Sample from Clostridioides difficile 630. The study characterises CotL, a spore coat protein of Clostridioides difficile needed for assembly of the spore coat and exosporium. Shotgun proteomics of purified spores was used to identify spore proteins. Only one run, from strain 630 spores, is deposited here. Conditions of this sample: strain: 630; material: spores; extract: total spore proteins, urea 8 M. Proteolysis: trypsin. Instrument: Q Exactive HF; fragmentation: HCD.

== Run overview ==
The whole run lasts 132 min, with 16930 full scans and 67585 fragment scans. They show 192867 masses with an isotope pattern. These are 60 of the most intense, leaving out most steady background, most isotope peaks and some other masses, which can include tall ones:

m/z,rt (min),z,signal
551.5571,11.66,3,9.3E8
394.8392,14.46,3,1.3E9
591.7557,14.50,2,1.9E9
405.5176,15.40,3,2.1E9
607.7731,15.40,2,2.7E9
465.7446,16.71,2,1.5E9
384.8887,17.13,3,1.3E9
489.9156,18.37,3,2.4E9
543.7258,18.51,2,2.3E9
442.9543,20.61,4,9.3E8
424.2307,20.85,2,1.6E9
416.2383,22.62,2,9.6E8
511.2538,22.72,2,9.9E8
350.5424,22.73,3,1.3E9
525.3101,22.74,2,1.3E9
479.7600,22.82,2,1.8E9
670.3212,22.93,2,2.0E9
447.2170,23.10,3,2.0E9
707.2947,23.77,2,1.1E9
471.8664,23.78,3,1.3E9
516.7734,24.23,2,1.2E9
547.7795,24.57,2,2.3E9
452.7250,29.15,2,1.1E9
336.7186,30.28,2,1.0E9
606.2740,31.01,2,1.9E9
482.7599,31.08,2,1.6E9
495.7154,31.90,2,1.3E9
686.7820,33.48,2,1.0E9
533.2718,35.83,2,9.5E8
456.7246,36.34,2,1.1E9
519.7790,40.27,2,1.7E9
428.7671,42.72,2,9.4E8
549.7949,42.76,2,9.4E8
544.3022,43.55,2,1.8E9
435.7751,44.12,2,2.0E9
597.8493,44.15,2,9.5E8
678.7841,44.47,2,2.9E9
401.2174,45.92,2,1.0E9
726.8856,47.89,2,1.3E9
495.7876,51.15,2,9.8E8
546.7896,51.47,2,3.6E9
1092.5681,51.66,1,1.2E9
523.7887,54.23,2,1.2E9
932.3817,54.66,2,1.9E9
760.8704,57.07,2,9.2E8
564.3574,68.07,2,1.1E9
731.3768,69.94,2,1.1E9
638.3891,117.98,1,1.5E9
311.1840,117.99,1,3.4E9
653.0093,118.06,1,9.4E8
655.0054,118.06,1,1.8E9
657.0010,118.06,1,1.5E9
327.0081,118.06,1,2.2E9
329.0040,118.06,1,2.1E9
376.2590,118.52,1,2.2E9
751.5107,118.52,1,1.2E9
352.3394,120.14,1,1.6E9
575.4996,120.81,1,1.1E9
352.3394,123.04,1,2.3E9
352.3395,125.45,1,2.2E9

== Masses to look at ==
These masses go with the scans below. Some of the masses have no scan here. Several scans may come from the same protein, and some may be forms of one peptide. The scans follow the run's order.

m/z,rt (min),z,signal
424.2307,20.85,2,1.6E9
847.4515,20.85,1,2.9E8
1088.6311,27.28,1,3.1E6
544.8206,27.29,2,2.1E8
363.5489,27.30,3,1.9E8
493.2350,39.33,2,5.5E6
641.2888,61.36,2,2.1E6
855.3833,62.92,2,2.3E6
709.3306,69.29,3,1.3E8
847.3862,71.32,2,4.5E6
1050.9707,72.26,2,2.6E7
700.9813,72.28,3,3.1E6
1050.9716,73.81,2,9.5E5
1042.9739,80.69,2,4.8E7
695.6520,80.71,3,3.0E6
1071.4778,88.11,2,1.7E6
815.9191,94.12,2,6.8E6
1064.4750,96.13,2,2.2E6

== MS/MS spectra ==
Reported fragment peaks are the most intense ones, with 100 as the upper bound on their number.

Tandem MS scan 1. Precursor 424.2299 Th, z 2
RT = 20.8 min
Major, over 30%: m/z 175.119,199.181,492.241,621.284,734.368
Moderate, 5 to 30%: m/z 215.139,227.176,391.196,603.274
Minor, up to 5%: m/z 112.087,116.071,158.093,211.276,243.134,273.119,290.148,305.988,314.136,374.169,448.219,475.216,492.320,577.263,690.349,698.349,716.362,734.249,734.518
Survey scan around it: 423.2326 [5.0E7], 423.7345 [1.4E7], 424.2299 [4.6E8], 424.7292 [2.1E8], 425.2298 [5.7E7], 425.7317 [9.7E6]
Assigned peaks: {"R-NH3 immonium": 112.087, "y1-NH3": 158.093, "y1": 175.119, "a2": 199.181, "LE-CO internal": 215.139, "b2": 227.176, "LE internal": 243.134, "y2-NH3": 273.119, "y2": 290.148, "y3-NH3": 374.169, "y3": 391.196, "y4-NH3": 475.216, "y4": 492.241, "y5-H2O": 603.274, "y5": 621.284, "y6-H2O": 716.362, "y6": 734.368}
Candidate sequences:
1. ILETTDR (0.99)
Protein: Aminotransferase (CD630_36640, Q181R8)

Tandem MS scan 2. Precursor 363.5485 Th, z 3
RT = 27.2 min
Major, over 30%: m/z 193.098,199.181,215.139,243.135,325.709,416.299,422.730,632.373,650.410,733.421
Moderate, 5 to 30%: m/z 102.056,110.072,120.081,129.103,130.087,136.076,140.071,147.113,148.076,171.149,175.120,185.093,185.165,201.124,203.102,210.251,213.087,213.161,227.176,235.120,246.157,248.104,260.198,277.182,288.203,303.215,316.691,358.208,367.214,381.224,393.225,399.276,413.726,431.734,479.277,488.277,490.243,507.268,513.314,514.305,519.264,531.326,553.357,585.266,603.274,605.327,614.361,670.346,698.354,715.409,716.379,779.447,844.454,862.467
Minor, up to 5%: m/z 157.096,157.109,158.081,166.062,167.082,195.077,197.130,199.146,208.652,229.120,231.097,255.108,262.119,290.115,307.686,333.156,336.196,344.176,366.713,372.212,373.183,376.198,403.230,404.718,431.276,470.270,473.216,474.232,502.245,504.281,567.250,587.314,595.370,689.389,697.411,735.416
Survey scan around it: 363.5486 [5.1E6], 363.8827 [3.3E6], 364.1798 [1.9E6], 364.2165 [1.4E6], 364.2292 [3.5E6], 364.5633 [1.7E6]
Compared with scan 1, this peptide measures about 241.18 Da heavier. The peaks in common include scan 1's b2. Moved by the same mass: scan 1's y1 to 416.299 (y3 here), y2 to 531.326 (y4 here), y3 to 632.373 (y5 here), y4 to 733.421 (y6 here), y5 to 862.467 (y7 here).
Assigned peaks: {"E immonium": 102.056, "y1-H2O": 129.103, "y1-NH3": 130.087, "y1": 147.113, "TT-H2O internal": 185.093, "a2": 199.181, "TT internal": 203.102, "y3^2": 208.652, "ET-H2O internal": 213.087, "LE-CO internal": 215.139, "b2": 227.176, "ET internal": 231.097, "LE internal": 243.135, "y2": 260.198, "y5-H2O^2": 307.686, "y5^2": 316.691, "y6-H2O^2": 358.208, "y6^2": 367.214, "TDR internal": 373.183, "y3-NH3": 399.276, "y3": 416.299, "y7-H2O^2": 422.730, "y7^2": 431.734, "TTDR internal": 474.232, "y8-H2O^2": 479.277, "y8^2": 488.277, "y4-H2O": 513.314, "y4-NH3": 514.305, "y4": 531.326, "y5-H2O": 614.361, "y5": 632.373, "y6-H2O": 715.409, "y6": 733.421, "y7-H2O": 844.454, "y7": 862.467}
Candidate sequences:
1. ILETTDRIK (0.99)
Protein: Aminotransferase (CD630_36640, Q181R8)

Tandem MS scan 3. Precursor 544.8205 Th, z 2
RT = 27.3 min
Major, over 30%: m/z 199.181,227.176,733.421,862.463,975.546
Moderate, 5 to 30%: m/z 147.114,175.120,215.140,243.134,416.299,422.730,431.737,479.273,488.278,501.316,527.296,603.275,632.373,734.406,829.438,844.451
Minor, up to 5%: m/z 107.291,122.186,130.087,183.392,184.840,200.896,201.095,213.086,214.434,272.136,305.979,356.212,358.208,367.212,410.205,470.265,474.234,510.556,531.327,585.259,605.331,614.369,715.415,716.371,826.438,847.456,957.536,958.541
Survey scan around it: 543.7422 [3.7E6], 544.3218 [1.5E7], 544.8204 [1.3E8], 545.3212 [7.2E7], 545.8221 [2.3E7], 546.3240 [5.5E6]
The same neutral mass as scan 2, at another charge and at about the same time. Recurring here: that scan's y3, y4, y5, y6, y6^2, y7, y7^2 and y8^2.
Assigned peaks: {"y1-NH3": 130.087, "y1": 147.114, "a2": 199.181, "LE-CO internal": 215.140, "b2": 227.176, "LE internal": 243.134, "DR internal": 272.136, "b3": 356.212, "y6-H2O^2": 358.208, "y6^2": 367.212, "y3": 416.299, "y7-H2O^2": 422.730, "y7^2": 431.737, "TTDR internal": 474.234, "y8-H2O^2": 479.273, "y8^2": 488.278, "y4": 531.327, "y5-H2O": 614.369, "y5": 632.373, "y6-H2O": 715.415, "y6": 733.421, "b7": 829.438, "y7-H2O": 844.451, "y7": 862.463, "y8-H2O": 957.536, "y8": 975.546}
Candidate sequences:
1. ILETTDRIK (0.99)
Protein: Aminotransferase (CD630_36640, Q181R8)

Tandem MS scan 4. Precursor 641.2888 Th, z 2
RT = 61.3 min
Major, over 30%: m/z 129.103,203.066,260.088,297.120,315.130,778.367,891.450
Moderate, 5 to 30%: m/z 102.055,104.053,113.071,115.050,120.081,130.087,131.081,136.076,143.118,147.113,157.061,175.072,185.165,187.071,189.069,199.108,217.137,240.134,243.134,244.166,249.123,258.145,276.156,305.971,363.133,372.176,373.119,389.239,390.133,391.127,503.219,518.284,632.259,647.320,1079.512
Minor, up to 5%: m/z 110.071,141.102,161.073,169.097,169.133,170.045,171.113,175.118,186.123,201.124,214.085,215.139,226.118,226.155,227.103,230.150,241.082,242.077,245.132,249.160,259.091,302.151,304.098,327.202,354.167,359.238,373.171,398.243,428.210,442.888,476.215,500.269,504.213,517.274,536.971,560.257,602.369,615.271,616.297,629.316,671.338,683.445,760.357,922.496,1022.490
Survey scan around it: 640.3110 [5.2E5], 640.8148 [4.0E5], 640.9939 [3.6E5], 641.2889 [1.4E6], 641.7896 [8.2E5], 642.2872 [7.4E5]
Assigned peaks: {"E immonium": 102.055, "M immonium": 104.053, "y1-H2O": 129.103, "y1-NH3": 130.087, "y1": 147.113, "GM-CO internal": 161.073, "a2": 175.072, "GM internal": 189.069, "b2": 203.066, "EL-CO internal": 215.139, "MI-CO internal": 217.137, "EE-H2O internal": 241.082, "b3-H2O": 242.077, "EL internal": 243.134, "MI internal": 245.132, "y2-H2O": 258.145, "EE internal": 259.091, "b3": 260.088, "y2": 276.156, "GMI internal": 302.151, "DGM internal": 304.098, "EEL-H2O internal": 354.167, "a4": 363.133, "EEL internal": 372.176, "b4-H2O": 373.119, "y3": 389.239, "MEE internal": 390.133, "b4": 391.127, "a5": 476.215, "y4-H2O": 500.269, "IMEE internal": 503.219, "b5": 504.213, "y4": 518.284, "y5-H2O": 629.316, "y5": 647.320, "y6-H2O": 760.357, "y6": 778.367, "y7": 891.450, "y8": 1022.490, "y9": 1079.512}
Candidate sequences:
1. SDGMIMEELEK (0.99)
Protein: Aminotransferase (CD630_36640, Q181R8)

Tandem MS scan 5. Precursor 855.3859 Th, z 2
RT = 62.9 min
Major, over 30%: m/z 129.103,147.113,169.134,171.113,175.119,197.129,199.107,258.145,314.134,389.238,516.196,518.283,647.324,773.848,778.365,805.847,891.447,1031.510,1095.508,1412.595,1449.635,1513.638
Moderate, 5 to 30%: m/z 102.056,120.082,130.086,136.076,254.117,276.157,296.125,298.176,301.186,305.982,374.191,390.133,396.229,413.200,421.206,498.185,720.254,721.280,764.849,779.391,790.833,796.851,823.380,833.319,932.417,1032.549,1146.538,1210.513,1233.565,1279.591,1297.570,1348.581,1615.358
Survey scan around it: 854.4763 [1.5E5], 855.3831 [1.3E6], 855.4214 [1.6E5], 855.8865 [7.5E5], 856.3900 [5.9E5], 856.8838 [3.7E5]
Compared with scan 4, this peptide measures about 428.19 Da heavier. The peaks in common include that scan's y1, y2, y3, y4, y5, y6 and y7. Shifted by that mass: that scan's b5 to 932.417 (b9 here).
Assigned peaks: {"E immonium": 102.056, "y1-H2O": 129.103, "y1-NH3": 130.086, "y1": 147.113, "a2": 169.134, "PT-CO internal": 171.113, "b2": 197.129, "PT internal": 199.107, "y2-H2O": 258.145, "y2": 276.157, "PTD-H2O internal": 296.125, "b3": 298.176, "PTD internal": 314.134, "y3": 389.238, "MEE internal": 390.133, "b4": 413.200, "PTDSD internal": 516.196, "y4": 518.283, "y5": 647.324, "y14-CH4SO^2": 773.848, "y6": 778.365, "y14-H2O^2": 796.851, "y14^2": 805.847, "y7": 891.447, "b9": 932.417, "y9-CH4SO": 1031.510, "y9": 1095.508, "y10-CH4SO": 1146.538, "y11-CH4SO": 1233.565, "y11": 1297.570, "y12": 1412.595, "y13-CH4SO": 1449.635, "y13": 1513.638}
Candidate sequences:
1. VPTDSDGM(+15.99)IMEELEK (0.99)
Protein: Aminotransferase (CD630_36640, Q181R8)

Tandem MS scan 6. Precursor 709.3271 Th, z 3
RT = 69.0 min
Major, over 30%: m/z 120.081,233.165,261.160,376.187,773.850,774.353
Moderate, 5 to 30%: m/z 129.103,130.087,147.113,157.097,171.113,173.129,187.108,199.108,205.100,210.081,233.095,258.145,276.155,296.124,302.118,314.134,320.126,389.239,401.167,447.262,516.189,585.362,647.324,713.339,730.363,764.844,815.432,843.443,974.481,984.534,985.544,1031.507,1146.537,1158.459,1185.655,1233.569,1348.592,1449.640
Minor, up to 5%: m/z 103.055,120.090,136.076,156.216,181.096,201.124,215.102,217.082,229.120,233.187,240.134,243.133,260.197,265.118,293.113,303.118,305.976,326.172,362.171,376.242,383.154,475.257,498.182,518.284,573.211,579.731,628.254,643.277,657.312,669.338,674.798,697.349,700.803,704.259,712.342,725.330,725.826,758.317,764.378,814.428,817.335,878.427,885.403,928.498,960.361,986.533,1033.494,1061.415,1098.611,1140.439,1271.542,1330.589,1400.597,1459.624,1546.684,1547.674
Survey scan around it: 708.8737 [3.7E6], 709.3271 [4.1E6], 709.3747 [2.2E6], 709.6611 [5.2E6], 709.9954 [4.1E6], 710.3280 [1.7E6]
Assigned peaks: none
Candidate sequences: none found

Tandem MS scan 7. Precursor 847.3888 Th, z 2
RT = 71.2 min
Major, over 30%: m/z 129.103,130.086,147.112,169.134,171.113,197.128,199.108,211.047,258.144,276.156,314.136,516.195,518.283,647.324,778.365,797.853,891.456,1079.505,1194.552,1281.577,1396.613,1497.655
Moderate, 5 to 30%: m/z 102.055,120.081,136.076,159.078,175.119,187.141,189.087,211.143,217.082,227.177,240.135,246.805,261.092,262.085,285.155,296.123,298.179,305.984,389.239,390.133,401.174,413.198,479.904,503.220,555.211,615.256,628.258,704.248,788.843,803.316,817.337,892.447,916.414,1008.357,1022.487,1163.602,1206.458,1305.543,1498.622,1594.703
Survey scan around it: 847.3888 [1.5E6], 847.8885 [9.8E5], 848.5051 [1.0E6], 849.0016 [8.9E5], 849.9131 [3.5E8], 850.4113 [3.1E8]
Relative to scan 5, this peptide measures about 15.99 Da lighter. The peaks in common include that scan's b4, y1, y2, y3, y4, y5, y6 and y7. Moved by the same mass: scan 5's b9 to 916.414, y9 to 1079.505, y11 to 1281.577, y12 to 1396.613, y13 to 1497.655.
Assigned peaks: {"E immonium": 102.055, "y1-H2O": 129.103, "y1-NH3": 130.086, "y1": 147.112, "a2": 169.134, "PT-CO internal": 171.113, "TD-CO internal": 189.087, "b2": 197.128, "PT internal": 199.108, "TD internal": 217.082, "y2-H2O": 258.144, "ME internal": 261.092, "y2": 276.156, "PTD-H2O internal": 296.123, "b3": 298.179, "PTD internal": 314.136, "y3": 389.239, "MEE internal": 390.133, "b4": 413.198, "IMEE internal": 503.220, "PTDSD internal": 516.195, "y4": 518.283, "b6": 615.256, "y5": 647.324, "y6": 778.365, "y14-H2O^2": 788.843, "y14^2": 797.853, "b8": 803.316, "y7": 891.456, "b9": 916.414, "y8": 1022.487, "y9": 1079.505, "y10": 1194.552, "y11": 1281.577, "b12": 1305.543, "y12": 1396.613, "y13": 1497.655, "y14": 1594.703}
Candidate sequences:
1. VPTDSDGMIMEELEK (0.99)
Protein: Aminotransferase (CD630_36640, Q181R8)

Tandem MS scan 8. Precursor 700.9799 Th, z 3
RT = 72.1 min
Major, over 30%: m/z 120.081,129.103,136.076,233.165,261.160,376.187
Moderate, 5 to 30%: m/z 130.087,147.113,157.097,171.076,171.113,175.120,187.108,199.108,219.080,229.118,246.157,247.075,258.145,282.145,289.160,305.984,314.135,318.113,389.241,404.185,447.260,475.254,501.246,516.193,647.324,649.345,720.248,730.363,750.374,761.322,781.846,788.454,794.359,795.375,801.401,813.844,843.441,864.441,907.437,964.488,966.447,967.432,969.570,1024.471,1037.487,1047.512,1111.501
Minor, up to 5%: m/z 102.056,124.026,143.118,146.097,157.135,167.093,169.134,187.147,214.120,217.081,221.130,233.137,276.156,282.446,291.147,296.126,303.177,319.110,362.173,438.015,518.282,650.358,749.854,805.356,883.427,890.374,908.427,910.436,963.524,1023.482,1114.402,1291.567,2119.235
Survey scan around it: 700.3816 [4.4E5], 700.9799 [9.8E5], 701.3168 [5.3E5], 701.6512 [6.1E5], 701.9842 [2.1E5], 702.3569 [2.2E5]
Against scan 5, the neutral mass is about 391.16 Da heavier. Recurring here: that scan's y1, y2, y3, y4 and y5.
Assigned peaks: {"E immonium": 102.056, "F immonium": 120.081, "y1-H2O": 129.103, "y1-NH3": 130.087, "y1": 147.113, "PT-CO internal": 171.113, "PT internal": 199.108, "TD internal": 217.081, "ID internal": 229.118, "a2": 233.165, "y2-H2O": 258.145, "b2": 261.160, "y2": 276.156, "PTD-H2O internal": 296.126, "PTD internal": 314.135, "b3": 376.187, "y3": 389.241, "a4": 447.260, "b4": 475.254, "PTDSD internal": 516.193, "y4": 518.282, "y5": 647.324, "y6-CH4SO": 730.363, "y14-CH4SO^2": 781.846, "y6": 794.359, "y14^2": 813.844, "y7-CH4SO": 843.441, "y7": 907.437, "y9": 1111.501}
Candidate sequences:
1. FIDVPTDSDGM(+15.99)IM(+15.99)EELEK (0.99)
Protein: Aminotransferase (CD630_36640, Q181R8)

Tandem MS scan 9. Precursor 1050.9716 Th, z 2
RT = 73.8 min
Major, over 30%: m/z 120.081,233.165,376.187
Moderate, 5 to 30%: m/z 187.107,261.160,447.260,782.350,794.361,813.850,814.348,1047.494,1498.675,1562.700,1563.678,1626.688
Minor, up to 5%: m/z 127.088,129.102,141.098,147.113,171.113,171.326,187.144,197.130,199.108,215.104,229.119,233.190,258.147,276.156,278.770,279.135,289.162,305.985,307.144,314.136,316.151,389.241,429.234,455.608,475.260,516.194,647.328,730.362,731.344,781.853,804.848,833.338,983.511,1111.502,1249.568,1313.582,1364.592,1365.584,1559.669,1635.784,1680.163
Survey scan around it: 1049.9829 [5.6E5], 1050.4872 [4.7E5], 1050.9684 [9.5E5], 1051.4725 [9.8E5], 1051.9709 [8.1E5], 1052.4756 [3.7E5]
Same neutral mass as scan 8, at another charge, but 2 min later. The peaks in common include that scan's b4, y1, y2, y3, y5, y6, y9 and y14^2.
Assigned peaks: {"F immonium": 120.081, "y1-H2O": 129.102, "y1": 147.113, "PT-CO internal": 171.113, "DV-CO internal": 187.107, "VP internal": 197.130, "PT internal": 199.108, "DV internal": 215.104, "ID internal": 229.119, "a2": 233.165, "y2-H2O": 258.147, "b2": 261.160, "y2": 276.156, "PTD internal": 314.136, "b3": 376.187, "y3": 389.241, "a4": 447.260, "b4": 475.260, "PTDSD internal": 516.194, "y5": 647.328, "y6-CH4SO": 730.362, "y14-CH4SO^2": 781.853, "y6": 794.361, "y14-H2O^2": 804.848, "y14^2": 813.850, "y14^2 iso1": 814.348, "y9": 1111.502, "y11-CH4SO": 1249.568, "y12-CH4SO": 1364.592, "y12-CH4SO iso1": 1365.584, "y14-CH4SO": 1562.700, "y14": 1626.688}
Candidate sequences:
1. FIDVPTDSDGM(+15.99)IM(+15.99)EELEK (0.99)
Protein: Aminotransferase (CD630_36640, Q181R8)

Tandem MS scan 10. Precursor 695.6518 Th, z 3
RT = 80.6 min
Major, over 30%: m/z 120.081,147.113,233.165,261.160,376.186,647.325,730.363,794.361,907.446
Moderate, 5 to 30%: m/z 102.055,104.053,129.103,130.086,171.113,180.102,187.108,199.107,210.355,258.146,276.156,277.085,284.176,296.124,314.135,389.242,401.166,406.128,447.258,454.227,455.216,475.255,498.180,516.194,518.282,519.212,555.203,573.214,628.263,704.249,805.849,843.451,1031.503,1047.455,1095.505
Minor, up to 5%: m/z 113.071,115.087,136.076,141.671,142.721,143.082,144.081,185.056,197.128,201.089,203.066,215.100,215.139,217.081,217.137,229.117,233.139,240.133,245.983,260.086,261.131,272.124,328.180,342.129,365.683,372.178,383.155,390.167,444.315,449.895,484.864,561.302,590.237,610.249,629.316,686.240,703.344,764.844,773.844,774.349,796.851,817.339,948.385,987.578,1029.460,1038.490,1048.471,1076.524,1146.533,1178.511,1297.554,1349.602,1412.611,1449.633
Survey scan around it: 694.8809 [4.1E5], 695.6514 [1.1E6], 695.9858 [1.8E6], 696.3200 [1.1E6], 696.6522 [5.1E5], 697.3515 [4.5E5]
Against scan 8, this peptide measures about 15.98 Da lighter. Recurring here: scan 8's b4, y1, y2, y3, y4, y5, y6 and y7. Shifted by that mass, divided by the ion's charge: that scan's y9 to 1095.505, y14^2 to 805.849.
Assigned peaks: {"E immonium": 102.055, "M immonium": 104.053, "F immonium": 120.081, "y1-H2O": 129.103, "y1-NH3": 130.086, "y1": 147.113, "PT-CO internal": 171.113, "DS-H2O internal": 185.056, "VP internal": 197.128, "PT internal": 199.107, "DS internal": 203.066, "TD internal": 217.081, "ID internal": 229.117, "a2": 233.165, "y2-H2O": 258.146, "SDG internal": 260.086, "b2": 261.160, "y2": 276.156, "M(+15.99)E internal": 277.085, "PTD-H2O internal": 296.124, "PTD internal": 314.135, "EEL internal": 372.178, "b3": 376.186, "y3": 389.242, "IM(+15.99)E internal": 390.167, "PTDS internal": 401.166, "M(+15.99)EE internal": 406.128, "a4": 447.258, "y7^2": 454.227, "b4": 475.255, "PTDSD internal": 516.194, "y4": 518.282, "IM(+15.99)EE internal": 519.212, "PTDSDG internal": 573.214, "y5-H2O": 629.316, "y5": 647.325, "y6-CH4SO": 730.363, "y6": 794.361, "y14-H2O^2": 796.851, "y14^2": 805.849, "y7-CH4SO": 843.451, "y7": 907.446, "b10-H2O": 1029.460, "y9-CH4SO": 1031.503, "y8": 1038.490, "b10": 1047.455, "y9": 1095.505, "y10-CH4SO": 1146.533, "b11": 1178.511, "y11": 1297.554, "y13-CH4SO": 1449.633}
Candidate sequences:
1. FIDVPTDSDGMIM(+15.99)EELEK (0.99)
Protein: Aminotransferase (CD630_36640, Q181R8)

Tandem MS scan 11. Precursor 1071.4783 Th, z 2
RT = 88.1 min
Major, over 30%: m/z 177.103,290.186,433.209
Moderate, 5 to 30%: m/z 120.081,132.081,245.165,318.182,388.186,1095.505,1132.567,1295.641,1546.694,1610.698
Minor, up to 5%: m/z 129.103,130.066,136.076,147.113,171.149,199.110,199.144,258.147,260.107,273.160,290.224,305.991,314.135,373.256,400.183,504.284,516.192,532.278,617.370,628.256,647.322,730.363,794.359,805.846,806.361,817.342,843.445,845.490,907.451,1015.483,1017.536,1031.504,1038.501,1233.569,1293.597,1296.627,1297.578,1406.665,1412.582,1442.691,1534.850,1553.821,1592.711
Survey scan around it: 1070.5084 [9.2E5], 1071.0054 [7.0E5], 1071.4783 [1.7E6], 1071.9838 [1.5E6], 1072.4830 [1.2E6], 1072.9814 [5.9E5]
Relative to scan 9, this peptide measures about 41.01 Da heavier. Recurring here: that scan's y1, y5 and y6.
Assigned peaks: {"F immonium": 120.081, "y1-H2O": 129.103, "y1": 147.113, "a1": 177.103, "PT internal": 199.110, "y2-H2O": 258.147, "a2": 290.186, "PTD internal": 314.135, "b2": 318.182, "b3": 433.209, "a4": 504.284, "PTDSD internal": 516.192, "b4": 532.278, "y5": 647.322, "b6": 730.363, "y6": 794.359, "y14^2": 805.846, "y7-CH4SO": 843.445, "y7": 907.451, "y9-CH4SO": 1031.504, "y8": 1038.501, "y9": 1095.505, "y11-CH4SO": 1233.569, "y11": 1297.578, "y12": 1412.582, "y14-CH4SO": 1546.694, "y14-H2O": 1592.711, "y14": 1610.698}
Candidate sequences:
1. (+57.02)-FIDVPTDSDGMIM(+15.99)EELEK (0.70)
Protein: Aminotransferase (CD630_36640, Q181R8), if the peptide is right

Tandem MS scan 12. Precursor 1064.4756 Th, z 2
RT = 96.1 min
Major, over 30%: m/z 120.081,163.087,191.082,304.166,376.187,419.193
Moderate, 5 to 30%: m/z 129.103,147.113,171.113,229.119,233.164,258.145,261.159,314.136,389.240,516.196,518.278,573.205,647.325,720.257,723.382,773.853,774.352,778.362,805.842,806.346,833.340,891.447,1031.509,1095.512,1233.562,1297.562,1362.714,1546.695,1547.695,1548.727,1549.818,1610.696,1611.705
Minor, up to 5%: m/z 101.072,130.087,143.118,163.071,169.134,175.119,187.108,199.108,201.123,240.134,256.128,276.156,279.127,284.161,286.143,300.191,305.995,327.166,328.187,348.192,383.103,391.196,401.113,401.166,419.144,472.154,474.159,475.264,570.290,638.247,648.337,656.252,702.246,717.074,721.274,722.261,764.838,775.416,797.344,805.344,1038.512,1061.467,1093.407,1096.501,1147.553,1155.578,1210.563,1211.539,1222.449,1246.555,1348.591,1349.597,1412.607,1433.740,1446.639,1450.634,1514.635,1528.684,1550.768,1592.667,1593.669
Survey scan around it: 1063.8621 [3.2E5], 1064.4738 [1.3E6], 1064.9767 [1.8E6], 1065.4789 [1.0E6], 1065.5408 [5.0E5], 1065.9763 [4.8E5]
Relative to scan 9, the neutral mass is about 27.01 Da heavier. The peaks in common include scan 9's y1, y2, y3 and y5.
Assigned peaks: {"F immonium": 120.081, "y1-H2O": 129.103, "y1-NH3": 130.087, "y1": 147.113, "a1": 163.087, "PT-CO internal": 171.113, "b1": 191.082, "PT internal": 199.108, "ID-CO internal": 201.123, "ID internal": 229.119, "y2-H2O": 258.145, "y2": 276.156, "b2": 304.166, "PTD internal": 314.136, "IDV internal": 328.187, "y3": 389.240, "a3": 391.196, "PTDS internal": 401.166, "TDSD internal": 419.144, "b3": 419.193, "PTDSD internal": 516.196, "y4": 518.278, "y5": 647.325, "y14-CH4SO^2": 773.853, "y14-CH4SO^2 iso1": 774.352, "y6": 778.362, "y14-NH3^2": 797.344, "y14^2": 805.842, "y14^2 iso1": 806.346, "y7": 891.447, "y9-CH4SO": 1031.509, "y9": 1095.512, "y11-CH4SO": 1233.562, "y11": 1297.562, "y12-CH4SO": 1348.591, "y12-CH4SO iso1": 1349.597, "y12": 1412.607, "y14-CH4SO": 1546.695, "y14-CH4SO iso1": 1547.695, "b14-H2O": 1592.667, "y14-NH3": 1593.669, "b14": 1610.696, "b14 iso1": 1611.705}
Candidate sequences:
1. (+43.01)-FIDVPTDSDGM(+15.99)IMEELEK (0.90)
Protein: Aminotransferase (CD630_36640, Q181R8)

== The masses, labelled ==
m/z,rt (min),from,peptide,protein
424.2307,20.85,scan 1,ILETTDR,Aminotransferase (Q181R8)
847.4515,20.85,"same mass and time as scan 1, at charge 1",ILETTDR,Aminotransferase (Q181R8)
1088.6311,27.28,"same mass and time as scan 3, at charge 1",ILETTDRIK,Aminotransferase (Q181R8)
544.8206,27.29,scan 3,ILETTDRIK,Aminotransferase (Q181R8)
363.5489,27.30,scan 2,ILETTDRIK,Aminotransferase (Q181R8)
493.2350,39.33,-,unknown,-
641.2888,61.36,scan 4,SDGMIMEELEK,Aminotransferase (Q181R8)
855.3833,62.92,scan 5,VPTDSDGM(+15.99)IMEELEK,Aminotransferase (Q181R8)
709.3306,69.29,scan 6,unknown,-
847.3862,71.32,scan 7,VPTDSDGMIMEELEK,Aminotransferase (Q181R8)
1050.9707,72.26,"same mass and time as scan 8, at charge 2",FIDVPTDSDGM(+15.99)IM(+15.99)EELEK,Aminotransferase (Q181R8)
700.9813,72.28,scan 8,FIDVPTDSDGM(+15.99)IM(+15.99)EELEK,Aminotransferase (Q181R8)
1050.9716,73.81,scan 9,FIDVPTDSDGM(+15.99)IM(+15.99)EELEK,Aminotransferase (Q181R8)
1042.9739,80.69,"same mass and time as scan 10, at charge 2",FIDVPTDSDGMIM(+15.99)EELEK,Aminotransferase (Q181R8)
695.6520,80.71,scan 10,FIDVPTDSDGMIM(+15.99)EELEK,Aminotransferase (Q181R8)
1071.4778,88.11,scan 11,(+57.02)-FIDVPTDSDGMIM(+15.99)EELEK (uncertain),"Aminotransferase (Q181R8), if the peptide is right"
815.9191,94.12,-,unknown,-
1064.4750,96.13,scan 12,(+43.01)-FIDVPTDSDGM(+15.99)IMEELEK,Aminotransferase (Q181R8)

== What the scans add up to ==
- Scans 1, 2, 3, 4, 5, 7, 8, 9, 10 and 12: 5 peptides of Aminotransferase (CD630_36640, Q181R8). These scans cover residues 140-166 of its 398 residues. Scan 11 may belong here too.